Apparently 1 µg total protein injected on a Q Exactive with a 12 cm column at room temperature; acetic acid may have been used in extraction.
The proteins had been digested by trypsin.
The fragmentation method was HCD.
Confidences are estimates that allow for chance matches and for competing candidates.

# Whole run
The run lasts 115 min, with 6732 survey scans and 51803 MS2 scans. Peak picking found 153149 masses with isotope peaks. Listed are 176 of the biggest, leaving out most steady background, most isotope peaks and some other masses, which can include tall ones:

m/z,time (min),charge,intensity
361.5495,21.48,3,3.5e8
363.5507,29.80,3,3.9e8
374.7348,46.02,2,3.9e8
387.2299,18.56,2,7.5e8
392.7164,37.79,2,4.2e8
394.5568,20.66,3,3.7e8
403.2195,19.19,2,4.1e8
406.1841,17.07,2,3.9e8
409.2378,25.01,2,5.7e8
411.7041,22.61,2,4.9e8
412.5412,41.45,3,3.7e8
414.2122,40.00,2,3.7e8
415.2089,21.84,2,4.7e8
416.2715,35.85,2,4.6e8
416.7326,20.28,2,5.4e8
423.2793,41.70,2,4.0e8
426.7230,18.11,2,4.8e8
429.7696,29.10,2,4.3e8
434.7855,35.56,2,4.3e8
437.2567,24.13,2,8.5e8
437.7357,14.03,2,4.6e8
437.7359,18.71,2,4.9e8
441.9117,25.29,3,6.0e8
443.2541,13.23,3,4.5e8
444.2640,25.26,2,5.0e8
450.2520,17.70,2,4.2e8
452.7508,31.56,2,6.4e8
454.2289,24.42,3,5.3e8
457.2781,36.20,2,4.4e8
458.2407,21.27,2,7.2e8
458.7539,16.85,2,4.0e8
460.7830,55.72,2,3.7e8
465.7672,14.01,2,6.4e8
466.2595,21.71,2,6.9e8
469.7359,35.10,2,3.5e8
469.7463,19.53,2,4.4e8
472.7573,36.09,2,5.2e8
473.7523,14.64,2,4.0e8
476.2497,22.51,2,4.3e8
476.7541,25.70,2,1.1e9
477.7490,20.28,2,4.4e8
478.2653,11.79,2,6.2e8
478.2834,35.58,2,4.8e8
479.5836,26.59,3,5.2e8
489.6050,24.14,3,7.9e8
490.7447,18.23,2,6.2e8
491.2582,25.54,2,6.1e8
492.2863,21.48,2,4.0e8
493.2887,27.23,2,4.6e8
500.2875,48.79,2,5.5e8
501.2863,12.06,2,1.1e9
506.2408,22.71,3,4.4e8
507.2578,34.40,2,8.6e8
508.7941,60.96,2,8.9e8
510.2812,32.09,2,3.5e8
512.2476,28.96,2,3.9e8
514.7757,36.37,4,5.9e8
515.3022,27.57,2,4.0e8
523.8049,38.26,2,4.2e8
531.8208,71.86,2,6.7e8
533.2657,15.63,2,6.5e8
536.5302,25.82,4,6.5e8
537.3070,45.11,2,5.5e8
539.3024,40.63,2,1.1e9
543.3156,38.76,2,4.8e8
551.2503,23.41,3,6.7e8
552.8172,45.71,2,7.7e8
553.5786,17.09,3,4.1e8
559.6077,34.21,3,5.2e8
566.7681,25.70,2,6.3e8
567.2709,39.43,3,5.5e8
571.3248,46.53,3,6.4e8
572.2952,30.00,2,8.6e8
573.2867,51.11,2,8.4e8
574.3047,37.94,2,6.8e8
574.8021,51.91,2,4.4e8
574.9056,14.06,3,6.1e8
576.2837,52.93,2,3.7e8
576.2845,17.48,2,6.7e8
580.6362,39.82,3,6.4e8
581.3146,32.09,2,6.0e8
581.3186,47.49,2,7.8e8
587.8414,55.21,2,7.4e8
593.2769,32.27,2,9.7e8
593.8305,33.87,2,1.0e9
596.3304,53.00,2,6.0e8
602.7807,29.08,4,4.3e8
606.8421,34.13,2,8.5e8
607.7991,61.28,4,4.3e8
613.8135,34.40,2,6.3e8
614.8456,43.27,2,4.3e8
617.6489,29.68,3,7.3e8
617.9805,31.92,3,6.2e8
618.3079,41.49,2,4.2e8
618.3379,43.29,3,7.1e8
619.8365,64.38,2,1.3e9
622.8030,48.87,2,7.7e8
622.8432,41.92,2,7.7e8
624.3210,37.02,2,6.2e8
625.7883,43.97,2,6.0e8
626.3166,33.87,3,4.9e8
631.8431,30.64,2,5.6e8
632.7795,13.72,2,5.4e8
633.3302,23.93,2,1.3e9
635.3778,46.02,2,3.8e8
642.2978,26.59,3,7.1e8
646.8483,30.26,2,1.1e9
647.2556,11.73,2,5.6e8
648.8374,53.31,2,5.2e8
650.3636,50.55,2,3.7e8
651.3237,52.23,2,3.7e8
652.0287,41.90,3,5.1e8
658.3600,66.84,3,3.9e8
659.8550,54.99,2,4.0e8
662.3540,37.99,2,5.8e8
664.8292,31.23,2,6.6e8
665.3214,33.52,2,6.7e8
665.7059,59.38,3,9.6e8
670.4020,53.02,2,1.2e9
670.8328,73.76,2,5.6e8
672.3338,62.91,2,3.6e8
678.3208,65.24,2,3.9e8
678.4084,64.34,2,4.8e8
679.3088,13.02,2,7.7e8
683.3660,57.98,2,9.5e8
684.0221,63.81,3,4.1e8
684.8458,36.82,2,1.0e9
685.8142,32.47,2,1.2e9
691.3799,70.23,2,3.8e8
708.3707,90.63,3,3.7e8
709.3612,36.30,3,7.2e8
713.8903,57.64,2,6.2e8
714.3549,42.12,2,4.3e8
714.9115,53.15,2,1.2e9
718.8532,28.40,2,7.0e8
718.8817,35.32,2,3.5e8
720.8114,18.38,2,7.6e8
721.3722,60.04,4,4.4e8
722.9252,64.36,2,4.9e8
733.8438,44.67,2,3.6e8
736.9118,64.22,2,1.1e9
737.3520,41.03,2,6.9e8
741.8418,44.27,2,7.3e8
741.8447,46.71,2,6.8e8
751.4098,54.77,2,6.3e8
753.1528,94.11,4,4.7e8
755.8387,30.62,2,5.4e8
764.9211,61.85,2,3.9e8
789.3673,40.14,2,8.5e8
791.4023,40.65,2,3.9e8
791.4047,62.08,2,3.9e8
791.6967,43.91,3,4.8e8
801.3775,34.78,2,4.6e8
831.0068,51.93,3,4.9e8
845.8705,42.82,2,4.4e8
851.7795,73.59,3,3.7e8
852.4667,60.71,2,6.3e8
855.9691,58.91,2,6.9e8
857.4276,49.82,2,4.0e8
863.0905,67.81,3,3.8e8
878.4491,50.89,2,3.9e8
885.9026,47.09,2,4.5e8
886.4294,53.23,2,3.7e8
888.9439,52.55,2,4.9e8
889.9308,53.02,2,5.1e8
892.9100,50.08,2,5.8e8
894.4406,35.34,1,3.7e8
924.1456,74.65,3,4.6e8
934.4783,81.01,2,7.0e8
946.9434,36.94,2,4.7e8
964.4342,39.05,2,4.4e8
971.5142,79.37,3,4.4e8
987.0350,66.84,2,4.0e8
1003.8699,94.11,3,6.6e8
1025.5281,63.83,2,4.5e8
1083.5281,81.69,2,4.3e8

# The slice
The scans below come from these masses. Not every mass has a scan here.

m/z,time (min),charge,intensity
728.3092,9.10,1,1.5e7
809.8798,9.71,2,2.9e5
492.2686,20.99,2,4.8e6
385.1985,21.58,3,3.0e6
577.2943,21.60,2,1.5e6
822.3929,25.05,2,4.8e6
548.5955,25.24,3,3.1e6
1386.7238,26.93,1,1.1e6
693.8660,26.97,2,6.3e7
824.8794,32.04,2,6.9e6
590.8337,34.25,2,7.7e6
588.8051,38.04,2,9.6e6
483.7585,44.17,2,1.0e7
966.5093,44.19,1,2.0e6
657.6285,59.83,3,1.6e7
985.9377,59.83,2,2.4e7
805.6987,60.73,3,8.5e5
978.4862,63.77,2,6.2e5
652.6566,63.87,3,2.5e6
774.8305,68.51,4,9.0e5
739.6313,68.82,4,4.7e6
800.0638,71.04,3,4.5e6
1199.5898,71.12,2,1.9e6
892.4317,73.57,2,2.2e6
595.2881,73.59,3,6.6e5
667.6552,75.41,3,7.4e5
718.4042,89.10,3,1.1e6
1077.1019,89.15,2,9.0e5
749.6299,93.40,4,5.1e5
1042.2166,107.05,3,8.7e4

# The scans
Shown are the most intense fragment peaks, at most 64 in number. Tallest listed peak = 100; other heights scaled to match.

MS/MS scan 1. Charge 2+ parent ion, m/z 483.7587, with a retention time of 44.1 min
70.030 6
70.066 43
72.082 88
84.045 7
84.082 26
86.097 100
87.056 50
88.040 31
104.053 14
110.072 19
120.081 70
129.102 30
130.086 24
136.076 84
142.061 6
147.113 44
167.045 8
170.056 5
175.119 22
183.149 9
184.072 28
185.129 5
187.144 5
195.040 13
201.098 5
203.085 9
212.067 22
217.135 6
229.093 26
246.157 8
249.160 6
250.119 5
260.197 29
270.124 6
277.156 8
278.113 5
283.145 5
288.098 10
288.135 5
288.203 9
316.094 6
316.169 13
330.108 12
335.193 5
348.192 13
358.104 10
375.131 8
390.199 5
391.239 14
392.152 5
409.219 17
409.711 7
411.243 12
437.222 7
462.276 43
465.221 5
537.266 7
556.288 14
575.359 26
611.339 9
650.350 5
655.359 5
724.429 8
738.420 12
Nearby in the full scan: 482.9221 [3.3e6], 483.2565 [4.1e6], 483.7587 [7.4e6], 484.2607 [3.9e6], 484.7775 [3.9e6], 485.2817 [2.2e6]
Best hit: NNYLAMLK, almost certain
Matched peaks:
70.030 6 unassigned
70.066 43 unassigned
72.082 88 unassigned
84.045 7 unassigned
84.082 26 immonium K-NH3
86.097 100 immonium L/I
87.056 50 a1+
88.040 31 unassigned
104.053 14 immonium M
110.072 19 unassigned
120.081 70 unassigned
129.102 30 y1-H2O+
130.086 24 y1-NH3+
136.076 84 immonium Y
142.061 6 unassigned
147.113 44 y1+
167.045 8 unassigned
170.056 5 unassigned
175.119 22 unassigned
183.149 9 unassigned
184.072 28 unassigned
185.129 5 int LA
187.144 5 unassigned
195.040 13 unassigned
201.098 5 a2+
203.085 9 int AM
212.067 22 b2-NH3+
217.135 6 unassigned
229.093 26 b2+
246.157 8 unassigned
249.160 6 int YL-CO
250.119 5 int NY-CO
260.197 29 y2+
270.124 6 unassigned
277.156 8 int YL
278.113 5 int NY
283.145 5 unassigned
288.098 10 unassigned
288.135 5 unassigned
288.203 9 unassigned
316.094 6 unassigned
316.169 13 int LAM
330.108 12 unassigned
335.193 5 unassigned
348.192 13 int YLA
358.104 10 unassigned
375.131 8 b3-NH3+
390.199 5 unassigned
391.239 14 y3+
392.152 5 unassigned
409.219 17 unassigned
409.711 7 unassigned
411.243 12 unassigned
437.222 7 unassigned
462.276 43 y4+
465.221 5 unassigned
537.266 7 unassigned
556.288 14 unassigned
575.359 26 y5+
611.339 9 unassigned
650.350 5 unassigned
655.359 5 unassigned
724.429 8 unassigned
738.420 12 y6+
Probable second peptide in the scan: VNNHLVDVFYAR [z=3] - 175.119 -> y1+, 246.157 -> y2+, 409.219 -> y3+, 465.221 -> b4+, 556.288 -> y4+, 655.359 -> y5+

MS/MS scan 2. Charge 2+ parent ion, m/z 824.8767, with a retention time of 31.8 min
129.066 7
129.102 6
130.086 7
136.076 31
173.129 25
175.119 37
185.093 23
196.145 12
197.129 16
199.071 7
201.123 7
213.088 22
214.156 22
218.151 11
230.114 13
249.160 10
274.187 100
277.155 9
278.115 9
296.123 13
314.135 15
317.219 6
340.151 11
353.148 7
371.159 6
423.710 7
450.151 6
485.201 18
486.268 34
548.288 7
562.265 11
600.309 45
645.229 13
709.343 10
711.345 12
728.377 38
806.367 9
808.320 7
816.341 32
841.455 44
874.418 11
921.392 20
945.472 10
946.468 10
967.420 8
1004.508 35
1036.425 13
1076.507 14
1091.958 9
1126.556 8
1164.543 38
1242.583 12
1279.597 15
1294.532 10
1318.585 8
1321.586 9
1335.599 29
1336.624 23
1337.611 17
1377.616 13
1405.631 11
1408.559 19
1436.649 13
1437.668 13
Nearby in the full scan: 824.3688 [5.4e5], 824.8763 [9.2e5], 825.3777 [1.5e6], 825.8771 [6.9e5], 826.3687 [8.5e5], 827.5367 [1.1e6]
Best hit: DPTGNC(cam)YIQNPDVR, almost certain
Matched peaks:
129.066 7 unassigned
129.102 6 unassigned
130.086 7 unassigned
136.076 31 immonium Y
173.129 25 unassigned
175.119 37 y1+
185.093 23 a2+
196.145 12 unassigned
197.129 16 unassigned
199.071 7 unassigned
201.123 7 unassigned
213.088 22 b2+
214.156 22 unassigned
218.151 11 unassigned
230.114 13 unassigned
249.160 10 int YI-CO
274.187 100 y2+
277.155 9 int YI
278.115 9 unassigned
296.123 13 b3-H2O+
314.135 15 b3+
317.219 6 unassigned
340.151 11 unassigned
353.148 7 b4-H2O+
371.159 6 b4+
423.710 7 unassigned
450.151 6 unassigned
485.201 18 b5+
486.268 34 y4+
548.288 7 unassigned
562.265 11 unassigned
600.309 45 y5+
645.229 13 b6+
709.343 10 unassigned
711.345 12 y6-NH3+
728.377 38 y6+
806.367 9 unassigned
808.320 7 unassigned
816.341 32 unassigned
841.455 44 y7+
874.418 11 unassigned
921.392 20 b8+
945.472 10 unassigned
946.468 10 unassigned
967.420 8 unassigned
1004.508 35 y8+
1036.425 13 unassigned
1076.507 14 unassigned
1091.958 9 unassigned
1126.556 8 unassigned
1164.543 38 y9+
1242.583 12 unassigned
1279.597 15 unassigned
1294.532 10 unassigned
1318.585 8 y11-NH3+
1321.586 9 unassigned
1335.599 29 y11+
1336.624 23 unassigned
1337.611 17 unassigned
1377.616 13 unassigned
1405.631 11 unassigned
1408.559 19 unassigned
1436.649 13 y12+
1437.668 13 unassigned

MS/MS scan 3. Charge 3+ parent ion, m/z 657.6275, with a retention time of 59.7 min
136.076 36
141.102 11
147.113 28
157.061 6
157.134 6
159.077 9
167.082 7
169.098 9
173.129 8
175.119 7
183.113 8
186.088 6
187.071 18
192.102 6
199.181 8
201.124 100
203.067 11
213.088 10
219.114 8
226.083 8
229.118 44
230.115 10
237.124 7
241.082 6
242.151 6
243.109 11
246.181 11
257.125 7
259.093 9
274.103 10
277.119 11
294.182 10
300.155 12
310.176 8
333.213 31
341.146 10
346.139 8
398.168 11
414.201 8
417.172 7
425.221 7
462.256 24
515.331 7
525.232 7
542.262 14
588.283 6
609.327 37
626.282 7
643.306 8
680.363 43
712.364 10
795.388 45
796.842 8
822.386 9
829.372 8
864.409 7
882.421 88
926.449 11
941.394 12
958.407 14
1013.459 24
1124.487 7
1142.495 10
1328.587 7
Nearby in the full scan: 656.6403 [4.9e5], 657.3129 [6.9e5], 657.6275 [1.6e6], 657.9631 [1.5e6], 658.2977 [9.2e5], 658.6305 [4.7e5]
Best hit: DLANQTGEEMSDAFESVK, almost certain
Matched peaks:
136.076 36 unassigned
141.102 11 unassigned
147.113 28 y1+
157.061 6 unassigned
157.134 6 unassigned
159.077 9 int TG
167.082 7 unassigned
169.098 9 unassigned
173.129 8 unassigned
175.119 7 unassigned
183.113 8 unassigned
186.088 6 int AN
187.071 18 int GE
192.102 6 unassigned
199.181 8 unassigned
201.124 100 a2+
203.067 11 int SD
213.088 10 unassigned
219.114 8 int AF
226.083 8 unassigned
229.118 44 b2+
230.115 10 int QT
237.124 7 unassigned
241.082 6 int EE-H2O
242.151 6 unassigned
243.109 11 int NQ
246.181 11 y2+
257.125 7 unassigned
259.093 9 int EE
274.103 10 int SDA
277.119 11 int FE
294.182 10 unassigned
300.155 12 b3+
310.176 8 unassigned
333.213 31 y3+
341.146 10 unassigned
346.139 8 unassigned
398.168 11 unassigned
414.201 8 b4+
417.172 7 unassigned
425.221 7 unassigned
462.256 24 y4+
515.331 7 unassigned
525.232 7 b5-NH3+
542.262 14 b5+
588.283 6 unassigned
609.327 37 y5+
626.282 7 b6-NH3+
643.306 8 b6+
680.363 43 y6+
712.364 10 unassigned
795.388 45 y7+
796.842 8 unassigned
822.386 9 unassigned
829.372 8 b8+
864.409 7 y8-H2O+
882.421 88 y8+
926.449 11 unassigned
941.394 12 b9-NH3+
958.407 14 b9+
1013.459 24 y9+
1124.487 7 y10-H2O+
1142.495 10 y10+
1328.587 7 unassigned

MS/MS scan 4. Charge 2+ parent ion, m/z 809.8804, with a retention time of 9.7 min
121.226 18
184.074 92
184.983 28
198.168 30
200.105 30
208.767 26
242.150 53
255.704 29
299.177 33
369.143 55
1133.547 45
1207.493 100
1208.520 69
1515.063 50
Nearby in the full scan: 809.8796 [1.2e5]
Best hit: IGAAVGSNNGNSSSNNR, about even
Matched peaks:
121.226 18 unassigned
184.074 92 unassigned
184.983 28 unassigned
198.168 30 unassigned
200.105 30 int GAA
208.767 26 unassigned
242.150 53 b3+
255.704 29 unassigned
299.177 33 unassigned
369.143 55 unassigned
1133.547 45 unassigned
1207.493 100 y12+
1208.520 69 unassigned
1515.063 50 unassigned

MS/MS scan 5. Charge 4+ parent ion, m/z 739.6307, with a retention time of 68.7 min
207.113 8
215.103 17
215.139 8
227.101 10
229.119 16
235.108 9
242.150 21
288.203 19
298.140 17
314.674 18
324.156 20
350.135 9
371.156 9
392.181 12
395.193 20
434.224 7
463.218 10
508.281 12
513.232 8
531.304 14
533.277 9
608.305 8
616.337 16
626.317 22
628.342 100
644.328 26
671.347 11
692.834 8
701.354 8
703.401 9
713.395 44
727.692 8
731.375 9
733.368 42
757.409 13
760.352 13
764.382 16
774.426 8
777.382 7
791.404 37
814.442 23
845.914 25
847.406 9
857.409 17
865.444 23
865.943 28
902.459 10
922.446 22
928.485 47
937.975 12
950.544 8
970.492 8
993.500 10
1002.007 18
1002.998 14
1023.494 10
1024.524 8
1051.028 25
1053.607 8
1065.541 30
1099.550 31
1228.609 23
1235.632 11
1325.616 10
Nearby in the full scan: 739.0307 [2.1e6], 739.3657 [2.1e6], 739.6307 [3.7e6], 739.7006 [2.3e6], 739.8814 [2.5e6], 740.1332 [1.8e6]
Best hit: IATSDGVLPPEALYADIYHNTPAQEIR as its M+1 isotope, almost certain
Matched peaks:
207.113 8 int YA-CO
215.103 17 unassigned
215.139 8 unassigned
227.101 10 int PE
229.119 16 int DI
235.108 9 int YA
242.150 21 unassigned
288.203 19 y2+
298.140 17 int PEA
314.674 18 unassigned
324.156 20 int PPE
350.135 9 int YAD
371.156 9 unassigned
392.181 12 int DIY
395.193 20 int PPEA
434.224 7 unassigned
463.218 10 int LYAD
508.281 12 int PPEAL
513.232 8 unassigned
531.304 14 unassigned
533.277 9 y9++
608.305 8 unassigned
616.337 16 y5+
626.317 22 b7-H2O+
628.342 100 unassigned
644.328 26 b7+
671.347 11 y11++
692.834 8 unassigned
701.354 8 unassigned
703.401 9 unassigned
713.395 44 y6+
727.692 8 unassigned
731.375 9 unassigned
733.368 42 y19+++
757.409 13 b8+
760.352 13 unassigned
764.382 16 y13++
774.426 8 unassigned
777.382 7 unassigned
791.404 37 unassigned
814.442 23 y7+
845.914 25 y14++
847.406 9 unassigned
857.409 17 unassigned
865.444 23 unassigned
865.943 28 unassigned
902.459 10 y15++
922.446 22 unassigned
928.485 47 y8+
937.975 12 y16++
950.544 8 unassigned
970.492 8 unassigned
993.500 10 unassigned
1002.007 18 unassigned
1002.998 14 unassigned
1023.494 10 unassigned
1024.524 8 unassigned
1051.028 25 y18++
1053.607 8 unassigned
1065.541 30 y9+
1099.550 31 y19++
1228.609 23 y10+
1235.632 11 unassigned
1325.616 10 unassigned

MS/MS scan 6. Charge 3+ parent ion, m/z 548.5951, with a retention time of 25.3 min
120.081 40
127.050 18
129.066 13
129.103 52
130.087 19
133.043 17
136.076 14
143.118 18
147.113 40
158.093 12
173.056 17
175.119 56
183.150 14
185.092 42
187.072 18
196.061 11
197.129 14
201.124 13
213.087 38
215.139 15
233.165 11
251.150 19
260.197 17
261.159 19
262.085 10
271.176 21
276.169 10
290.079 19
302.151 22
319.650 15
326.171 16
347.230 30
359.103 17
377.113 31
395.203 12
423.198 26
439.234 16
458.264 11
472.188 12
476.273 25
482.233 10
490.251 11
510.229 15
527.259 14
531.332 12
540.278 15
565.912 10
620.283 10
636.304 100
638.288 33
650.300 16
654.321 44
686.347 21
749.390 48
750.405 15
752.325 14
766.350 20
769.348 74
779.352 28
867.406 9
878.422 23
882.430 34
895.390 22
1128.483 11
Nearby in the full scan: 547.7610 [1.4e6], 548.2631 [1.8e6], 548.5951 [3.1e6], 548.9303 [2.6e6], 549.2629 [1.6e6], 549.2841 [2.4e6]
Best hit: GDIHSQQEIC(cam)ESLK, almost certain
Matched peaks:
120.081 40 unassigned
127.050 18 unassigned
129.066 13 unassigned
129.103 52 y1-H2O+
130.087 19 y1-NH3+
133.043 17 immonium C(cam)
136.076 14 unassigned
143.118 18 unassigned
147.113 40 y1+
158.093 12 unassigned
173.056 17 b2+
175.119 56 unassigned
183.150 14 unassigned
185.092 42 unassigned
187.072 18 unassigned
196.061 11 unassigned
197.129 14 unassigned
201.124 13 unassigned
213.087 38 unassigned
215.139 15 unassigned
233.165 11 unassigned
251.150 19 unassigned
260.197 17 y2+
261.159 19 unassigned
262.085 10 unassigned
271.176 21 unassigned
276.169 10 unassigned
290.079 19 unassigned
302.151 22 unassigned
319.650 15 b6++
326.171 16 unassigned
347.230 30 y3+
359.103 17 int C(cam)ES-H2O
377.113 31 int C(cam)ES
395.203 12 a4+
423.198 26 b4+
439.234 16 unassigned
458.264 11 y4-H2O+
472.188 12 unassigned
476.273 25 y4+
482.233 10 a5+
490.251 11 unassigned
510.229 15 b5+
527.259 14 unassigned
531.332 12 unassigned
540.278 15 unassigned
565.912 10 unassigned
620.283 10 b6-H2O+
636.304 100 y5+
638.288 33 b6+
650.300 16 unassigned
654.321 44 unassigned
686.347 21 unassigned
749.390 48 y6+
750.405 15 unassigned
752.325 14 unassigned
766.350 20 b7+
769.348 74 unassigned
779.352 28 unassigned
867.406 9 unassigned
878.422 23 y7+
882.430 34 unassigned
895.390 22 b8+
1128.483 11 unassigned

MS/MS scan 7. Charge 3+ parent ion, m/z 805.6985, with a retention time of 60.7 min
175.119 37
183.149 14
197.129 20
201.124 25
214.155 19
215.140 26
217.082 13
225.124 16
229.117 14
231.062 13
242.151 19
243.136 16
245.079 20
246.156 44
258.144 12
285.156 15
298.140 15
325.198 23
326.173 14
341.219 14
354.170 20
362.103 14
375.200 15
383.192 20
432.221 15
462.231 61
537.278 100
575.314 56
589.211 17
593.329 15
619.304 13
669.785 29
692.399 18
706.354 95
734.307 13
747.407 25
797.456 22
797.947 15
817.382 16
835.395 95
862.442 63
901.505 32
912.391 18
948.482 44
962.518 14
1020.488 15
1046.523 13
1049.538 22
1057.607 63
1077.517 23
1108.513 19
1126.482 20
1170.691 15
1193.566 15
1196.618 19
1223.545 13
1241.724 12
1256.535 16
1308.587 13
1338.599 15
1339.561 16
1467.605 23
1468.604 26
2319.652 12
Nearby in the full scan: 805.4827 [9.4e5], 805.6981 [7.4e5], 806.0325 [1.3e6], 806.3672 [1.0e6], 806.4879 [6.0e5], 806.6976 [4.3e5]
Best hit: PARPDPIDMDDDELEMLSEAR, almost certain
Matched peaks:
175.119 37 y1+
183.149 14 unassigned
197.129 20 unassigned
201.124 25 int LS
214.155 19 unassigned
215.140 26 int EL-CO
217.082 13 int SE
225.124 16 int EL-H2O
229.117 14 int ID
231.062 13 int DD
242.151 19 unassigned
243.136 16 int EL
245.079 20 int DE
246.156 44 y2+
258.144 12 unassigned
285.156 15 unassigned
298.140 15 unassigned
325.198 23 b3+
326.173 14 int DPI
341.219 14 unassigned
354.170 20 unassigned
362.103 14 int DMD
375.200 15 y3+
383.192 20 unassigned
432.221 15 unassigned
462.231 61 y4+
537.278 100 b5+
575.314 56 y5+
589.211 17 unassigned
593.329 15 unassigned
619.304 13 unassigned
669.785 29 b12++
692.399 18 unassigned
706.354 95 y6+
734.307 13 b13++
747.407 25 unassigned
797.456 22 unassigned
797.947 15 unassigned
817.382 16 y7-H2O+
835.395 95 y7+
862.442 63 b8+
901.505 32 unassigned
912.391 18 unassigned
948.482 44 y8+
962.518 14 unassigned
1020.488 15 unassigned
1046.523 13 unassigned
1049.538 22 unassigned
1057.607 63 unassigned
1077.517 23 y9+
1108.513 19 b10+
1126.482 20 unassigned
1170.691 15 unassigned
1193.566 15 unassigned
1196.618 19 unassigned
1223.545 13 b11+
1241.724 12 unassigned
1256.535 16 unassigned
1308.587 13 unassigned
1338.599 15 unassigned
1339.561 16 unassigned
1467.605 23 b13+
1468.604 26 b13+ iso1
2319.652 12 unassigned

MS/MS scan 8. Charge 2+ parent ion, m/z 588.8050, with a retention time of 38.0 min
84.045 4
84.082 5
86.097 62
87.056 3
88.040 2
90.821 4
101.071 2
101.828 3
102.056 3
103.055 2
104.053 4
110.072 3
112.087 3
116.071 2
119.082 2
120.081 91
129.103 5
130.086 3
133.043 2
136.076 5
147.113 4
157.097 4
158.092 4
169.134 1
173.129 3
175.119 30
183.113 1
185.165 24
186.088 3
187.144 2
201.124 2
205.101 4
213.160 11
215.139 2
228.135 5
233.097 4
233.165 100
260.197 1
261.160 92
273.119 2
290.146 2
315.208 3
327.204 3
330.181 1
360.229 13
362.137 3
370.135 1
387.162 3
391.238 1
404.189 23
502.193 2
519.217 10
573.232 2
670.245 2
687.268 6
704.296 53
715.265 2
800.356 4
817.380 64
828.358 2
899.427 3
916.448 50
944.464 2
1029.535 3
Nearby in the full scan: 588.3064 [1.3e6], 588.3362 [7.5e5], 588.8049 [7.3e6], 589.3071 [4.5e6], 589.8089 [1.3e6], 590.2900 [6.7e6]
Best hit: FLVLNADNDR, almost certain
Matched peaks:
84.045 4 unassigned
84.082 5 unassigned
86.097 62 immonium L/I
87.056 3 immonium N
88.040 2 immonium D
90.821 4 unassigned
101.071 2 unassigned
101.828 3 unassigned
102.056 3 unassigned
103.055 2 unassigned
104.053 4 unassigned
110.072 3 unassigned
112.087 3 immonium R-NH3
116.071 2 unassigned
119.082 2 unassigned
120.081 91 immonium F
129.103 5 unassigned
130.086 3 unassigned
133.043 2 unassigned
136.076 5 unassigned
147.113 4 unassigned
157.097 4 unassigned
158.092 4 y1-NH3+
169.134 1 unassigned
173.129 3 unassigned
175.119 30 y1+
183.113 1 unassigned
185.165 24 int LV-CO
186.088 3 int NA
187.144 2 unassigned
201.124 2 unassigned
205.101 4 unassigned
213.160 11 int LV
215.139 2 unassigned
228.135 5 int LN
233.097 4 unassigned
233.165 100 a2+
260.197 1 unassigned
261.160 92 b2+
273.119 2 y2-NH3+
290.146 2 y2+
315.208 3 unassigned
327.204 3 int VLN
330.181 1 unassigned
360.229 13 b3+
362.137 3 unassigned
370.135 1 unassigned
387.162 3 y3-NH3+
391.238 1 unassigned
404.189 23 y3+
502.193 2 y4-NH3+
519.217 10 y4+
573.232 2 y5-NH3+
670.245 2 unassigned
687.268 6 y6-NH3+
704.296 53 y6+
715.265 2 unassigned
800.356 4 y7-NH3+
817.380 64 y7+
828.358 2 unassigned
899.427 3 y8-NH3+
916.448 50 y8+
944.464 2 unassigned
1029.535 3 y9+

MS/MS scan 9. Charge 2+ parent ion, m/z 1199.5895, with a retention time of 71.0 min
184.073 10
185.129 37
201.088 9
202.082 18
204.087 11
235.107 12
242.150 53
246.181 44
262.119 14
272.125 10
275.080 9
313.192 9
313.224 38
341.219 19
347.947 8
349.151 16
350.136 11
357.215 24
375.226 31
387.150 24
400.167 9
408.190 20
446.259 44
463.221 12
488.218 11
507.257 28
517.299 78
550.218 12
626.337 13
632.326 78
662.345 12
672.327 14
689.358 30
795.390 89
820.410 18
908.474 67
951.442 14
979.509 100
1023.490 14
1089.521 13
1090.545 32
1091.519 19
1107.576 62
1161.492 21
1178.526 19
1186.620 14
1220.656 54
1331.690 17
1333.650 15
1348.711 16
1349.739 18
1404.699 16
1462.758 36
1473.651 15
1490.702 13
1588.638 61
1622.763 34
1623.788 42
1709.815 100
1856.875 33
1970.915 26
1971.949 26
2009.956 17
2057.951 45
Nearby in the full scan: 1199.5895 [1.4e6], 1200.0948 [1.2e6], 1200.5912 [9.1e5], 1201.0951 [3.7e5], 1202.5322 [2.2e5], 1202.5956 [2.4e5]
Best hit: ALGVSNFSC(cam)NQLQALYDAAEVK, almost certain
Matched peaks:
184.073 10 int SN-H2O
185.129 37 b2+
201.088 9 int AE
202.082 18 int SN
204.087 11 unassigned
235.107 12 int FS
242.150 53 b3+
246.181 44 y2+
262.119 14 int NF
272.125 10 int AAE
275.080 9 int C(cam)N
313.192 9 unassigned
313.224 38 a4+
341.219 19 b4+
347.947 8 unassigned
349.151 16 int SNF
350.136 11 int YDA
357.215 24 y3-H2O+
375.226 31 y3+
387.150 24 int DAAE
400.167 9 unassigned
408.190 20 unassigned
446.259 44 y4+
463.221 12 int ALYD
488.218 11 unassigned
507.257 28 unassigned
517.299 78 y5+
550.218 12 unassigned
626.337 13 unassigned
632.326 78 y6+
662.345 12 unassigned
672.327 14 b7-NH3+
689.358 30 b7+
795.390 89 y7+
820.410 18 unassigned
908.474 67 y8+
951.442 14 unassigned
979.509 100 y9+
1023.490 14 unassigned
1089.521 13 unassigned
1090.545 32 y10-NH3+
1091.519 19 unassigned
1107.576 62 y10+
1161.492 21 b11-NH3+
1178.526 19 b11+
1186.620 14 unassigned
1220.656 54 y11+
1331.690 17 y12-NH3+
1333.650 15 unassigned
1348.711 16 y12+
1349.739 18 unassigned
1404.699 16 unassigned
1462.758 36 y13+
1473.651 15 unassigned
1490.702 13 b14+
1588.638 61 unassigned
1622.763 34 y14+
1623.788 42 unassigned
1709.815 100 y15+
1856.875 33 y16+
1970.915 26 y17+
1971.949 26 unassigned
2009.956 17 unassigned
2057.951 45 y18+

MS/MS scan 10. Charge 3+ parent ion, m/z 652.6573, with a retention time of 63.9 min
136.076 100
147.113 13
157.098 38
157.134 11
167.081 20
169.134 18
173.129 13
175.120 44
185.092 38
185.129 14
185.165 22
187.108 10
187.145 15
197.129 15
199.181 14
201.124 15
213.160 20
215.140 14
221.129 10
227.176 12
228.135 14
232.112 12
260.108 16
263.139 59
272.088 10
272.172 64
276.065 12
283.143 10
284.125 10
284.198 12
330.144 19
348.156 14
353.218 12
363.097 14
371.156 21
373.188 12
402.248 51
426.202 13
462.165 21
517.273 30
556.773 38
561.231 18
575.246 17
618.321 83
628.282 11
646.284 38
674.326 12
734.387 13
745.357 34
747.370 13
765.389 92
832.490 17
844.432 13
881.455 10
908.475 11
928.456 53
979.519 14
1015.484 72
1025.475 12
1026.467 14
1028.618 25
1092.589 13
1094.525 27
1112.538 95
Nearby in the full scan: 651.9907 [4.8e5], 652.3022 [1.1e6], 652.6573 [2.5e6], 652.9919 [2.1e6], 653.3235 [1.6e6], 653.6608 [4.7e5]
Best hit: VSDC(cam)VLAVPSYFTDVQR, almost certain
Matched peaks:
136.076 100 immonium Y
147.113 13 unassigned
157.098 38 int PS-CO
157.134 11 int LA-CO
167.081 20 int PS-H2O
169.134 18 int VP-CO
173.129 13 unassigned
175.120 44 y1+
185.092 38 int PS
185.129 14 int LA
185.165 22 int VL-CO
187.108 10 b2+
187.145 15 unassigned
197.129 15 int VP
199.181 14 unassigned
201.124 15 unassigned
213.160 20 int VL
215.140 14 unassigned
221.129 10 unassigned
227.176 12 unassigned
228.135 14 int VQ
232.112 12 int C(cam)V-CO
260.108 16 int C(cam)V
263.139 59 unassigned
272.088 10 unassigned
272.172 64 unassigned
276.065 12 int DC(cam)
283.143 10 unassigned
284.125 10 b3-H2O+
284.198 12 int VLA
330.144 19 int PSY-H2O
348.156 14 int PSY
353.218 12 unassigned
363.097 14 int SDC(cam)
371.156 21 unassigned
373.188 12 int C(cam)VL
402.248 51 y3+
426.202 13 unassigned
462.165 21 b4+
517.273 30 y4+
556.773 38 y9++
561.231 18 b5+
575.246 17 unassigned
618.321 83 y5+
628.282 11 unassigned
646.284 38 unassigned
674.326 12 unassigned
734.387 13 unassigned
745.357 34 b7+
747.370 13 unassigned
765.389 92 y6+
832.490 17 unassigned
844.432 13 b8+
881.455 10 unassigned
908.475 11 unassigned
928.456 53 y7+
979.519 14 unassigned
1015.484 72 y8+
1025.475 12 unassigned
1026.467 14 unassigned
1028.618 25 unassigned
1092.589 13 unassigned
1094.525 27 y9-H2O+
1112.538 95 y9+

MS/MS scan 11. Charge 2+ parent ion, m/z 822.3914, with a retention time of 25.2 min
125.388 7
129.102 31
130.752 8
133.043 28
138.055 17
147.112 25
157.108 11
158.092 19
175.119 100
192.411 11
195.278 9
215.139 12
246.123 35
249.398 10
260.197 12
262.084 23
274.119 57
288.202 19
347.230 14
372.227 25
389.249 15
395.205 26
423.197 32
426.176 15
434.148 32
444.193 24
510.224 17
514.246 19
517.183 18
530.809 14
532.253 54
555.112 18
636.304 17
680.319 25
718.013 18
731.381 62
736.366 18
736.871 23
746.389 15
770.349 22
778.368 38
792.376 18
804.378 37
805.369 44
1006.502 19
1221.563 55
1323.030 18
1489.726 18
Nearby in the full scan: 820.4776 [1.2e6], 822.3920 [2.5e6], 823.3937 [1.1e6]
Same neutral mass as scan 6, at another charge and at about the same time. The peaks in common include that scan's b4+, b5+, y1+, y2+, y3+ and y5+.
Best hit: GDIHSQQEIC(cam)ESLK, almost certain
Matched peaks:
125.388 7 unassigned
129.102 31 y1-H2O+
130.752 8 unassigned
133.043 28 immonium C(cam)
138.055 17 unassigned
147.112 25 y1+
157.108 11 unassigned
158.092 19 unassigned
175.119 100 unassigned
192.411 11 unassigned
195.278 9 unassigned
215.139 12 unassigned
246.123 35 unassigned
249.398 10 unassigned
260.197 12 y2+
262.084 23 unassigned
274.119 57 unassigned
288.202 19 unassigned
347.230 14 y3+
372.227 25 unassigned
389.249 15 unassigned
395.205 26 a4+
423.197 32 b4+
426.176 15 unassigned
434.148 32 unassigned
444.193 24 unassigned
510.224 17 b5+
514.246 19 unassigned
517.183 18 unassigned
530.809 14 unassigned
532.253 54 unassigned
555.112 18 unassigned
636.304 17 y5+
680.319 25 unassigned
718.013 18 unassigned
731.381 62 y6-H2O+
736.366 18 y12++
736.871 23 y12++ iso1
746.389 15 unassigned
770.349 22 unassigned
778.368 38 unassigned
792.376 18 unassigned
804.378 37 unassigned
805.369 44 unassigned
1006.502 19 y8+
1221.563 55 y10+
1323.030 18 unassigned
1489.726 18 unassigned

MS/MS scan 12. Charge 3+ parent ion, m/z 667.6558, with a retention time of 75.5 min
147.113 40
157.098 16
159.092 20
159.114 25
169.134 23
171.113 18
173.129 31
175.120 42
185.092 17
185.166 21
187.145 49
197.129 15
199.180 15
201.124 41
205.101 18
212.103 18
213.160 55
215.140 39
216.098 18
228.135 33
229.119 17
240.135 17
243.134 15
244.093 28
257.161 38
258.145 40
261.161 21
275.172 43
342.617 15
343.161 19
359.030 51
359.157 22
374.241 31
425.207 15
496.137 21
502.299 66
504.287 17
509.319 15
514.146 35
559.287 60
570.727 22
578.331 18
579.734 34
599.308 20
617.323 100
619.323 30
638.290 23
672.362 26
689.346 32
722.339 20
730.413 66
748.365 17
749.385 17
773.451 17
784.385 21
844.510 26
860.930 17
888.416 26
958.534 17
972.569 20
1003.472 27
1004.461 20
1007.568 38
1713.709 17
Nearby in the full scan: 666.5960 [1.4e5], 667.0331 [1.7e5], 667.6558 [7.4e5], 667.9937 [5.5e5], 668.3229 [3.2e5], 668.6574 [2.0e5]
Best hit: not identified

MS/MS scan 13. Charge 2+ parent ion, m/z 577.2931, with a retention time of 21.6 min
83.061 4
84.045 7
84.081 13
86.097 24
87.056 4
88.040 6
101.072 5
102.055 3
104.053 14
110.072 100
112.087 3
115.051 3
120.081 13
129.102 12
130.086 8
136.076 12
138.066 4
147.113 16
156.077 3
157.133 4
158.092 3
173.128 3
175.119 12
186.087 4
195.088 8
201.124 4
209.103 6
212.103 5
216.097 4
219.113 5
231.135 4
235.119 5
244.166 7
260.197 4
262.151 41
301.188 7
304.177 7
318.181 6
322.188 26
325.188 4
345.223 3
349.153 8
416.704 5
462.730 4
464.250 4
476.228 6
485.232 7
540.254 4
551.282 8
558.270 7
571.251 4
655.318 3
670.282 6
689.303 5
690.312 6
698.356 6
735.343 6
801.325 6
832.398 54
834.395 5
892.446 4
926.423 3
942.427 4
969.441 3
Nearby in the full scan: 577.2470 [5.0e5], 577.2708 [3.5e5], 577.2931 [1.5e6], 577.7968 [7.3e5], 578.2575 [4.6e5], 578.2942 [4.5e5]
Best hit: LAHPNLMDSR, almost certain
Matched peaks:
83.061 4 unassigned
84.045 7 unassigned
84.081 13 unassigned
86.097 24 immonium L/I
87.056 4 immonium N
88.040 6 immonium D
101.072 5 unassigned
102.055 3 unassigned
104.053 14 immonium M
110.072 100 immonium H
112.087 3 immonium R-NH3
115.051 3 unassigned
120.081 13 unassigned
129.102 12 unassigned
130.086 8 unassigned
136.076 12 unassigned
138.066 4 unassigned
147.113 16 unassigned
156.077 3 unassigned
157.133 4 a2+
158.092 3 y1-NH3+
173.128 3 unassigned
175.119 12 y1+
186.087 4 unassigned
195.088 8 unassigned
201.124 4 unassigned
209.103 6 int AH
212.103 5 int PN
216.097 4 unassigned
219.113 5 unassigned
231.135 4 unassigned
235.119 5 int HP
244.166 7 unassigned
260.197 4 unassigned
262.151 41 y2+
301.188 7 unassigned
304.177 7 b3-H2O+
318.181 6 unassigned
322.188 26 b3+
325.188 4 int PNL
345.223 3 unassigned
349.153 8 unassigned
416.704 5 y7++
462.730 4 unassigned
464.250 4 unassigned
476.228 6 y8-H2O++
485.232 7 y8++
540.254 4 unassigned
551.282 8 unassigned
558.270 7 unassigned
571.251 4 int PNLMD
655.318 3 unassigned
670.282 6 unassigned
689.303 5 unassigned
690.312 6 unassigned
698.356 6 unassigned
735.343 6 y6+
801.325 6 unassigned
832.398 54 y7+
834.395 5 unassigned
892.446 4 unassigned
926.423 3 unassigned
942.427 4 unassigned
969.441 3 unassigned
Probable second peptide in the scan: HGYSLMVTADHGNAEK [z=3] - 147.113 -> y1+, 195.088 -> b2+, 558.270 -> b5+, 655.318 -> y6+, 689.303 -> b6+, 942.427 -> y9+

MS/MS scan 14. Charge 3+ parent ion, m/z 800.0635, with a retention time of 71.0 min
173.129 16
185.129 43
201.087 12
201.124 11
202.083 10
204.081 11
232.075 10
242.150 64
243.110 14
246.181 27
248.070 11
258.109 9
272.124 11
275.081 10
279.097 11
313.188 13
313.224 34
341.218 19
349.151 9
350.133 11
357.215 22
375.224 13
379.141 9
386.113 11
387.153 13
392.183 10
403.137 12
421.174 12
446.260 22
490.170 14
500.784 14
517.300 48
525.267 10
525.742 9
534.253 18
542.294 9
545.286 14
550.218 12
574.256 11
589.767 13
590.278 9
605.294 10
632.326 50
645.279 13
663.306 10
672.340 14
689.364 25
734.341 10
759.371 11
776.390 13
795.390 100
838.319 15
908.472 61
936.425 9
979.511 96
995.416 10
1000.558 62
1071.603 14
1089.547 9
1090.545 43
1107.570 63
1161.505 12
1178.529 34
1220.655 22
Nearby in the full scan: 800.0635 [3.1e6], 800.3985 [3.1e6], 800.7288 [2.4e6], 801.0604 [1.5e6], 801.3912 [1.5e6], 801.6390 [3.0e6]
The same neutral mass as scan 9, in a different charge state and at about the same time. Recurring here: scan 9's y4+, y5+, y6+, y7+, y8+, y9+, y10+ and y11+.
Best hit: ALGVSNFSC(cam)NQLQALYDAAEVK, almost certain
Matched peaks:
173.129 16 unassigned
185.129 43 b2+
201.087 12 int AE
201.124 11 unassigned
202.083 10 int SN
204.081 11 unassigned
232.075 10 unassigned
242.150 64 b3+
243.110 14 int NQ
246.181 27 y2+
248.070 11 int SC(cam)
258.109 9 int DAA
272.124 11 int AAE
275.081 10 int C(cam)N
279.097 11 int YD
313.188 13 int LQA
313.224 34 a4+
341.218 19 b4+
349.151 9 int SNF
350.133 11 int YDA
357.215 22 y3-H2O+
375.224 13 y3+
379.141 9 unassigned
386.113 11 unassigned
387.153 13 int DAAE
392.183 10 int LYD
403.137 12 int C(cam)NQ
421.174 12 int YDAA
446.260 22 y4+
490.170 14 int SC(cam)NQ
500.784 14 unassigned
517.300 48 y5+
525.267 10 b6-NH3+
525.742 9 unassigned
534.253 18 unassigned
542.294 9 b6+
545.286 14 y10-H2O++
550.218 12 unassigned
574.256 11 unassigned
589.767 13 unassigned
590.278 9 unassigned
605.294 10 unassigned
632.326 50 y6+
645.279 13 unassigned
663.306 10 unassigned
672.340 14 b7-NH3+
689.364 25 b7+
734.341 10 unassigned
759.371 11 b8-NH3+
776.390 13 b8+
795.390 100 y7+
838.319 15 unassigned
908.472 61 y8+
936.425 9 b9+
979.511 96 y9+
995.416 10 unassigned
1000.558 62 unassigned
1071.603 14 unassigned
1089.547 9 unassigned
1090.545 43 y10-NH3+
1107.570 63 y10+
1161.505 12 b11-NH3+
1178.529 34 b11+
1220.655 22 y11+

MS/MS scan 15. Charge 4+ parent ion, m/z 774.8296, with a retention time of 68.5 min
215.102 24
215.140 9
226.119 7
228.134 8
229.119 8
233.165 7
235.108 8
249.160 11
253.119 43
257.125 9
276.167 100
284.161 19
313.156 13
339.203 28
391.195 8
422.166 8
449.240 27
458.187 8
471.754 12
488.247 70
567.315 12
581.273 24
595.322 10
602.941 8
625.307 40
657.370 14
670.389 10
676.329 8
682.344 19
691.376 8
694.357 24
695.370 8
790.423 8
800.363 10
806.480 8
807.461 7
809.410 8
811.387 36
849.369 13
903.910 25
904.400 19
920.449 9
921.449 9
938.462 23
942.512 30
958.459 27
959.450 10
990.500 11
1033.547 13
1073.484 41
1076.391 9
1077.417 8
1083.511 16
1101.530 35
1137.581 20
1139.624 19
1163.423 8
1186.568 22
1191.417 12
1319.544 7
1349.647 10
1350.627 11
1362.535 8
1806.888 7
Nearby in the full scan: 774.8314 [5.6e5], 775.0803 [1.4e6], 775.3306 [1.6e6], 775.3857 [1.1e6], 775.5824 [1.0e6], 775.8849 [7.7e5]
Best hit: VDGSDFEGHC(cam)WPGSSEYLDFWHPDTR, highly likely
Matched peaks:
215.102 24 b2+
215.140 9 unassigned
226.119 7 unassigned
228.134 8 unassigned
229.119 8 unassigned
233.165 7 unassigned
235.108 8 unassigned
249.160 11 unassigned
253.119 43 unassigned
257.125 9 unassigned
276.167 100 y2+
284.161 19 unassigned
313.156 13 y5++
339.203 28 unassigned
391.195 8 y3+
422.166 8 unassigned
449.240 27 unassigned
458.187 8 int PGSSE
471.754 12 unassigned
488.247 70 y4+
567.315 12 unassigned
581.273 24 unassigned
595.322 10 unassigned
602.941 8 y15+++
625.307 40 y5+
657.370 14 unassigned
670.389 10 unassigned
676.329 8 unassigned
682.344 19 unassigned
691.376 8 unassigned
694.357 24 unassigned
695.370 8 unassigned
790.423 8 unassigned
800.363 10 unassigned
806.480 8 unassigned
807.461 7 unassigned
809.410 8 unassigned
811.387 36 y6+
849.369 13 unassigned
903.910 25 y15++
904.400 19 unassigned
920.449 9 unassigned
921.449 9 unassigned
938.462 23 unassigned
942.512 30 unassigned
958.459 27 y7+
959.450 10 unassigned
990.500 11 unassigned
1033.547 13 unassigned
1073.484 41 y8+
1076.391 9 unassigned
1077.417 8 unassigned
1083.511 16 unassigned
1101.530 35 unassigned
1137.581 20 unassigned
1139.624 19 unassigned
1163.423 8 unassigned
1186.568 22 y9+
1191.417 12 unassigned
1319.544 7 unassigned
1349.647 10 y10+
1350.627 11 unassigned
1362.535 8 unassigned
1806.888 7 unassigned

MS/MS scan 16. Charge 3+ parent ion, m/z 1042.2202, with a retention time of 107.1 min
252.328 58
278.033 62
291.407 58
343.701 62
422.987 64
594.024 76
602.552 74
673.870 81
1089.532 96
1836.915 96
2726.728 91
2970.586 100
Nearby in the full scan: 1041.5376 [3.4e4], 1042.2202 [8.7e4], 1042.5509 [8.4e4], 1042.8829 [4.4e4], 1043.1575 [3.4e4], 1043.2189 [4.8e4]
Best hit: AMIGILSQVGQFTEMTTQSSAQLKERIR as its M+1 isotope, about even
Matched peaks: none

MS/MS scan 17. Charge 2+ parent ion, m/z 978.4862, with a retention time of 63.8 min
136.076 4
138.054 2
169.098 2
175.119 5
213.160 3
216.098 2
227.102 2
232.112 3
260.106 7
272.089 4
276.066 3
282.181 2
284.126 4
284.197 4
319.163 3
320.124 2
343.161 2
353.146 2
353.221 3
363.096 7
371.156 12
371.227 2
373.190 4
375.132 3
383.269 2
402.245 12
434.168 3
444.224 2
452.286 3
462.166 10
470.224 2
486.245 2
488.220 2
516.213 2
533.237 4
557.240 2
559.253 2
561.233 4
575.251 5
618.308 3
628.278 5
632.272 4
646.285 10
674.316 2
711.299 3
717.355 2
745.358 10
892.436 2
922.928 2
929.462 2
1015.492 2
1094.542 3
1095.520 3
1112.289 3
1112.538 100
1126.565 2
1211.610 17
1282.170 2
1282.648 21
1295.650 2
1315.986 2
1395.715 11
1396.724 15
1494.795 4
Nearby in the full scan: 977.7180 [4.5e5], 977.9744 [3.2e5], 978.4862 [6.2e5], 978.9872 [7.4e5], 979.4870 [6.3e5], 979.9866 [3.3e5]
The same neutral mass as scan 10, in a different charge state and at about the same time. The peaks in common include scan 10's b4+, b5+, b7+, y1+, y3+, y8+ and y9+.
Best hit: VSDC(cam)VLAVPSYFTDVQR, almost certain
Matched peaks:
136.076 4 immonium Y
138.054 2 unassigned
169.098 2 b2-H2O+
175.119 5 y1+
213.160 3 int VL
216.098 2 unassigned
227.102 2 unassigned
232.112 3 int C(cam)V-CO
260.106 7 int C(cam)V
272.089 4 unassigned
276.066 3 int DC(cam)
282.181 2 unassigned
284.126 4 b3-H2O+
284.197 4 int VLA
319.163 3 unassigned
320.124 2 unassigned
343.161 2 int DVQ
353.146 2 unassigned
353.221 3 unassigned
363.096 7 int SDC(cam)
371.156 12 unassigned
371.227 2 unassigned
373.190 4 int C(cam)VL
375.132 3 int DC(cam)V
383.269 2 int VLAV
402.245 12 y3+
434.168 3 a4+
444.224 2 int C(cam)VLA
452.286 3 unassigned
462.166 10 b4+
470.224 2 unassigned
486.245 2 unassigned
488.220 2 int DC(cam)VL
516.213 2 unassigned
533.237 4 a5+
557.240 2 unassigned
559.253 2 unassigned
561.233 4 b5+
575.251 5 unassigned
618.308 3 unassigned
628.278 5 unassigned
632.272 4 unassigned
646.285 10 unassigned
674.316 2 b6+
711.299 3 int PSYFTD
717.355 2 a7+
745.358 10 b7+
892.436 2 unassigned
922.928 2 unassigned
929.462 2 unassigned
1015.492 2 y8+
1094.542 3 y9-H2O+
1095.520 3 y9-NH3+
1112.289 3 unassigned
1112.538 100 y9+
1126.565 2 unassigned
1211.610 17 y10+
1282.170 2 unassigned
1282.648 21 y11+
1295.650 2 unassigned
1315.986 2 unassigned
1395.715 11 y12+
1396.724 15 y12+ iso1
1494.795 4 y13+

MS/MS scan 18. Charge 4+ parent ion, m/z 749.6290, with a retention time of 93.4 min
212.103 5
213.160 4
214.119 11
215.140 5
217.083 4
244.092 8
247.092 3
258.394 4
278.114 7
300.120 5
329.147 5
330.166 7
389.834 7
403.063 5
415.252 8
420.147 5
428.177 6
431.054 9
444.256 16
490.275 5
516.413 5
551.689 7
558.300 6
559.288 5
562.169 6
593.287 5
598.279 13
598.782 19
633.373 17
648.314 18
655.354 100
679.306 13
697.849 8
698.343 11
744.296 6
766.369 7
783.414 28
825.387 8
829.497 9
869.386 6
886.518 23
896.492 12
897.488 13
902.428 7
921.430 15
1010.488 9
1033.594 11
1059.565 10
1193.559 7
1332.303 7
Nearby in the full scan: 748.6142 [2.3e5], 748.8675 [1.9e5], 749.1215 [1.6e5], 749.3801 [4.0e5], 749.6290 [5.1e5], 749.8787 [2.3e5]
Best hit: NVDTTYNLITDLVAGTNEYLQPNPATR as its M+2 isotope, highly likely
Matched peaks:
212.103 5 unassigned
213.160 4 unassigned
214.119 11 b2+
215.140 5 unassigned
217.083 4 unassigned
244.092 8 unassigned
247.092 3 unassigned
258.394 4 unassigned
278.114 7 unassigned
300.120 5 unassigned
329.147 5 b3+
330.166 7 int ITD
389.834 7 unassigned
403.063 5 unassigned
415.252 8 unassigned
420.147 5 unassigned
428.177 6 unassigned
431.054 9 unassigned
444.256 16 y4+
490.275 5 unassigned
516.413 5 unassigned
551.689 7 unassigned
558.300 6 y5+
559.288 5 unassigned
562.169 6 unassigned
593.287 5 unassigned
598.279 13 unassigned
598.782 19 unassigned
633.373 17 unassigned
648.314 18 unassigned
655.354 100 y6+
679.306 13 unassigned
697.849 8 unassigned
698.343 11 unassigned
744.296 6 unassigned
766.369 7 y14++
783.414 28 y7+
825.387 8 unassigned
829.497 9 unassigned
869.386 6 unassigned
886.518 23 unassigned
896.492 12 y8+
897.488 13 y8+ iso1
902.428 7 unassigned
921.430 15 b8+
1010.488 9 unassigned
1033.594 11 unassigned
1059.565 10 y9+
1193.559 7 unassigned
1332.303 7 unassigned

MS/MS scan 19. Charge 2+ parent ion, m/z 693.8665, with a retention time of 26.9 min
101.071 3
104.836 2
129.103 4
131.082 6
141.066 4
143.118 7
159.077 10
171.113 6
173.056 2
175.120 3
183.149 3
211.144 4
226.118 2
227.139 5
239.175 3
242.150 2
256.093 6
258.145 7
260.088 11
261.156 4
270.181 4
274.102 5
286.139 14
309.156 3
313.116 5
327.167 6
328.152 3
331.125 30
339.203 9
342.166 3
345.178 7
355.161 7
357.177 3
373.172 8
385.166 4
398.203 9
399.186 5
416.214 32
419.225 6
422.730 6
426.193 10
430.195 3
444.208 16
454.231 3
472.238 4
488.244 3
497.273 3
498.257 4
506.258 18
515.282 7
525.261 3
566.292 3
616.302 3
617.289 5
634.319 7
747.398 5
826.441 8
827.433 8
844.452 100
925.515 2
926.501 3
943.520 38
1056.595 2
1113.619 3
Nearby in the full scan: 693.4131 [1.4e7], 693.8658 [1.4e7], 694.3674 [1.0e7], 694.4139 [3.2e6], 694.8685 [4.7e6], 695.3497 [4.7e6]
Best hit: ASDGIVPLQSGTNK, almost certain
Matched peaks:
101.071 3 immonium Q
104.836 2 unassigned
129.103 4 y1-H2O+
131.082 6 a2+
141.066 4 b2-H2O+
143.118 7 int GI-CO
159.077 10 b2+
171.113 6 int GI
173.056 2 int DG
175.120 3 unassigned
183.149 3 int PL-CO
211.144 4 int PL
226.118 2 unassigned
227.139 5 unassigned
239.175 3 unassigned
242.150 2 int LQ
256.093 6 b3-H2O+
258.145 7 unassigned
260.088 11 int SDG
261.156 4 y2+
270.181 4 int GIV
274.102 5 b3+
286.139 14 int DGI
309.156 3 unassigned
313.116 5 b4-H2O+
327.167 6 unassigned
328.152 3 unassigned
331.125 30 b4+
339.203 9 int PLQ
342.166 3 unassigned
345.178 7 y3-NH3+
355.161 7 unassigned
357.177 3 unassigned
373.172 8 int SDGI
385.166 4 unassigned
398.203 9 unassigned
399.186 5 unassigned
416.214 32 a5+
419.225 6 y4+
422.730 6 y8++
426.193 10 b5-H2O+
430.195 3 unassigned
444.208 16 b5+
454.231 3 unassigned
472.238 4 unassigned
488.244 3 y5-H2O+
497.273 3 unassigned
498.257 4 unassigned
506.258 18 y5+
515.282 7 unassigned
525.261 3 b6-H2O+
566.292 3 unassigned
616.302 3 y6-H2O+
617.289 5 y6-NH3+
634.319 7 y6+
747.398 5 y7+
826.441 8 y8-H2O+
827.433 8 y8-NH3+
844.452 100 y8+
925.515 2 y9-H2O+
926.501 3 y9-NH3+
943.520 38 y9+
1056.595 2 y10+
1113.619 3 y11+

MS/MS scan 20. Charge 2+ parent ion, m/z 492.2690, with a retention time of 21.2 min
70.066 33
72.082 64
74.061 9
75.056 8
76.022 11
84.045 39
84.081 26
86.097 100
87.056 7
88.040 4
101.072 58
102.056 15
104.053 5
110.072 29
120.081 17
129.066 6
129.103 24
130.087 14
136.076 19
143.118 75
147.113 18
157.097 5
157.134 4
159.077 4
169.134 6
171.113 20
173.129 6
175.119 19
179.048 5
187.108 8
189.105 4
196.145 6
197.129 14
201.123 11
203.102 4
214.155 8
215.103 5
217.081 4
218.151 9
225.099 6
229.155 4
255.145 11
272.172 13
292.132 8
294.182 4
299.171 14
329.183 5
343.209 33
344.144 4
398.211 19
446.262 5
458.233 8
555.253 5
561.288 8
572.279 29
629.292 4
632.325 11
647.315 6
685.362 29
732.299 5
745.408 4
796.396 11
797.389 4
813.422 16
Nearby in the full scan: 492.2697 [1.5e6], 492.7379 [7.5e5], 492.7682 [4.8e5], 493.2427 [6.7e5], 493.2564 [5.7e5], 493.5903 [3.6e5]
Best hit: GIQINDAPR, almost certain
Matched peaks:
70.066 33 immonium P
72.082 64 unassigned
74.061 9 unassigned
75.056 8 unassigned
76.022 11 unassigned
84.045 39 immonium Q-NH3
84.081 26 unassigned
86.097 100 immonium L/I
87.056 7 immonium N
88.040 4 immonium D
101.072 58 immonium Q
102.056 15 unassigned
104.053 5 unassigned
110.072 29 unassigned
120.081 17 unassigned
129.066 6 unassigned
129.103 24 unassigned
130.087 14 unassigned
136.076 19 unassigned
143.118 75 a2+
147.113 18 unassigned
157.097 5 unassigned
157.134 4 unassigned
159.077 4 unassigned
169.134 6 unassigned
171.113 20 b2+
173.129 6 unassigned
175.119 19 y1+
179.048 5 unassigned
187.108 8 unassigned
189.105 4 unassigned
196.145 6 unassigned
197.129 14 unassigned
201.123 11 unassigned
203.102 4 unassigned
214.155 8 unassigned
215.103 5 unassigned
217.081 4 unassigned
218.151 9 unassigned
225.099 6 unassigned
229.155 4 unassigned
255.145 11 y2-NH3+
272.172 13 y2+
292.132 8 unassigned
294.182 4 unassigned
299.171 14 b3+
329.183 5 unassigned
343.209 33 y3+
344.144 4 unassigned
398.211 19 y7-H2O++
446.262 5 unassigned
458.233 8 y4+
555.253 5 y5-NH3+
561.288 8 unassigned
572.279 29 y5+
629.292 4 unassigned
632.325 11 unassigned
647.315 6 unassigned
685.362 29 y6+
732.299 5 unassigned
745.408 4 unassigned
796.396 11 y7-NH3+
797.389 4 unassigned
813.422 16 y7+

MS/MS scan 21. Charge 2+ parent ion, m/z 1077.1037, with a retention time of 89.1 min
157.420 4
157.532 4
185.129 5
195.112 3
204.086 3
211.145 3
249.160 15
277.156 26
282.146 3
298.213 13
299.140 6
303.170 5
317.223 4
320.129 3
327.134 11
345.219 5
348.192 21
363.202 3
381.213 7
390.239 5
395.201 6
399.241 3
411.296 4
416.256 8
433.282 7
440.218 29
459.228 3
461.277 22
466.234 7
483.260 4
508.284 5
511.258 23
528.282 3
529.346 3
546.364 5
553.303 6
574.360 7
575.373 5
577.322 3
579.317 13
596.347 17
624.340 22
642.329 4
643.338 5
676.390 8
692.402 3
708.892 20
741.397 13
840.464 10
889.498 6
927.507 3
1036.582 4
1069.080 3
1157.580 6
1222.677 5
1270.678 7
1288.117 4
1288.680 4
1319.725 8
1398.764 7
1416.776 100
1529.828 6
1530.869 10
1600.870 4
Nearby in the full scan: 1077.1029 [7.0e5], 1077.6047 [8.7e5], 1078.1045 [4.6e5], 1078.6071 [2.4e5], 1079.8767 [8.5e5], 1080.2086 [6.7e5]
Best hit: LYYLALPPSVFNVVSTELK, almost certain
Matched peaks:
157.420 4 unassigned
157.532 4 unassigned
185.129 5 int LA
195.112 3 int PP
204.086 3 unassigned
211.145 3 int LP
249.160 15 a2+
277.156 26 b2+
282.146 3 int PPS
298.213 13 int LAL
299.140 6 int YY-CO
303.170 5 unassigned
317.223 4 unassigned
320.129 3 unassigned
327.134 11 int YY
345.219 5 unassigned
348.192 21 int YLA
363.202 3 unassigned
381.213 7 int PPSV
390.239 5 unassigned
395.201 6 unassigned
399.241 3 unassigned
411.296 4 unassigned
416.256 8 unassigned
433.282 7 unassigned
440.218 29 b3+
459.228 3 unassigned
461.277 22 int YLAL
466.234 7 unassigned
483.260 4 unassigned
508.284 5 unassigned
511.258 23 int YYLA
528.282 3 int PPSVF
529.346 3 unassigned
546.364 5 unassigned
553.303 6 b4+
574.360 7 unassigned
575.373 5 unassigned
577.322 3 y5+
579.317 13 unassigned
596.347 17 a5+
624.340 22 b5+
642.329 4 int PPSVFN
643.338 5 unassigned
676.390 8 y6+
692.402 3 unassigned
708.892 20 y13++
741.397 13 unassigned
840.464 10 unassigned
889.498 6 y8+
927.507 3 unassigned
1036.582 4 unassigned
1069.080 3 unassigned
1157.580 6 unassigned
1222.677 5 y11+
1270.678 7 unassigned
1288.117 4 unassigned
1288.680 4 unassigned
1319.725 8 y12+
1398.764 7 y13-H2O+
1416.776 100 y13+
1529.828 6 unassigned
1530.869 10 unassigned
1600.870 4 unassigned

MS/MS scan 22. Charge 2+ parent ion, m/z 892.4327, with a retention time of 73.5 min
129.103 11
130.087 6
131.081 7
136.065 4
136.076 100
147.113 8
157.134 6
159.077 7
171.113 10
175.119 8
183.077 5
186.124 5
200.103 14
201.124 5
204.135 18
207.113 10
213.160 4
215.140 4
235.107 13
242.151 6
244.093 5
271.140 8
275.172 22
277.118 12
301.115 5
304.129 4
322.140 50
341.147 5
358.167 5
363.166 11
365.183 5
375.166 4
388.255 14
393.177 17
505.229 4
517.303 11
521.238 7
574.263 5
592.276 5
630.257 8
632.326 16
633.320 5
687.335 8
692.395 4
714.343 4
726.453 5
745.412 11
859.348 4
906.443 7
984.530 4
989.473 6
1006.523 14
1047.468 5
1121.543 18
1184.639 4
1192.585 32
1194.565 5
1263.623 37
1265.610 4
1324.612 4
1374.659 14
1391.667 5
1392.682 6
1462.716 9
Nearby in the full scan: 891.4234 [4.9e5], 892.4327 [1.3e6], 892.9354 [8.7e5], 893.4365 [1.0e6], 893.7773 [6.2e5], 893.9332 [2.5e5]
Best hit: SAYAQAADNFLDELAGK, almost certain
Matched peaks:
129.103 11 y1-H2O+
130.087 6 y1-NH3+
131.081 7 a2+
136.065 4 unassigned
136.076 100 immonium Y
147.113 8 y1+
157.134 6 unassigned
159.077 7 b2+
171.113 10 unassigned
175.119 8 unassigned
183.077 5 unassigned
186.124 5 y2-H2O+
200.103 14 int AQ
201.124 5 unassigned
204.135 18 y2+
207.113 10 int AY-CO
213.160 4 unassigned
215.140 4 unassigned
235.107 13 int AY
242.151 6 int LAG
244.093 5 unassigned
271.140 8 int AQA
275.172 22 y3+
277.118 12 unassigned
301.115 5 int ADN
304.129 4 b3-H2O+
322.140 50 b3+
341.147 5 unassigned
358.167 5 unassigned
363.166 11 int YAQ
365.183 5 a4+
375.166 4 b4-H2O+
388.255 14 y4+
393.177 17 b4+
505.229 4 int FLDE
517.303 11 y5+
521.238 7 b5+
574.263 5 b6-H2O+
592.276 5 b6+
630.257 8 unassigned
632.326 16 y6+
633.320 5 unassigned
687.335 8 y13-H2O++
692.395 4 unassigned
714.343 4 unassigned
726.453 5 unassigned
745.412 11 y7+
859.348 4 unassigned
906.443 7 unassigned
984.530 4 unassigned
989.473 6 unassigned
1006.523 14 y9+
1047.468 5 unassigned
1121.543 18 y10+
1184.639 4 unassigned
1192.585 32 y11+
1194.565 5 unassigned
1263.623 37 y12+
1265.610 4 unassigned
1324.612 4 unassigned
1374.659 14 y13-NH3+
1391.667 5 unassigned
1392.682 6 unassigned
1462.716 9 y14+

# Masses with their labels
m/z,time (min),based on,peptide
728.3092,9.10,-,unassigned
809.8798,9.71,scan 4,IGAAVGSNNGNSSSNNR (uncertain)
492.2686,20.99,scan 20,GIQINDAPR
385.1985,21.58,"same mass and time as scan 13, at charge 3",LAHPNLMDSR
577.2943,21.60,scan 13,LAHPNLMDSR
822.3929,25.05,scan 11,GDIHSQQEIC(cam)ESLK
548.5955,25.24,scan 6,GDIHSQQEIC(cam)ESLK
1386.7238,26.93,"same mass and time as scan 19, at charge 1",ASDGIVPLQSGTNK
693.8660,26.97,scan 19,ASDGIVPLQSGTNK
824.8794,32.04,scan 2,DPTGNC(cam)YIQNPDVR
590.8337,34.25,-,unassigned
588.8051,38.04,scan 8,FLVLNADNDR
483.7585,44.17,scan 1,NNYLAMLK
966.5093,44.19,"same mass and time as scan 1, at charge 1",NNYLAMLK
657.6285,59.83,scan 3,DLANQTGEEMSDAFESVK
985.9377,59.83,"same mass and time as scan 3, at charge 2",DLANQTGEEMSDAFESVK
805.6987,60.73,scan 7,PARPDPIDMDDDELEMLSEAR
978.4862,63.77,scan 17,VSDC(cam)VLAVPSYFTDVQR
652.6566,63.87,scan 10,VSDC(cam)VLAVPSYFTDVQR
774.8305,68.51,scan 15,VDGSDFEGHC(cam)WPGSSEYLDFWHPDTR
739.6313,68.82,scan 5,IATSDGVLPPEALYADIYHNTPAQEIR as its M+1 isotope
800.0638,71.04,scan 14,ALGVSNFSC(cam)NQLQALYDAAEVK
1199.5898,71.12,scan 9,ALGVSNFSC(cam)NQLQALYDAAEVK
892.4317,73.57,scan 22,SAYAQAADNFLDELAGK
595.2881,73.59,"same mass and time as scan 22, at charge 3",SAYAQAADNFLDELAGK
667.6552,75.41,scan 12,unassigned
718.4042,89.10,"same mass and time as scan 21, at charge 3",LYYLALPPSVFNVVSTELK
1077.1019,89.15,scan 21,LYYLALPPSVFNVVSTELK
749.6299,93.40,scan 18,NVDTTYNLITDLVAGTNEYLQPNPATR as its M+2 isotope
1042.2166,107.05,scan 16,AMIGILSQVGQFTEMTTQSSAQLKERIR as its M+1 isotope (uncertain)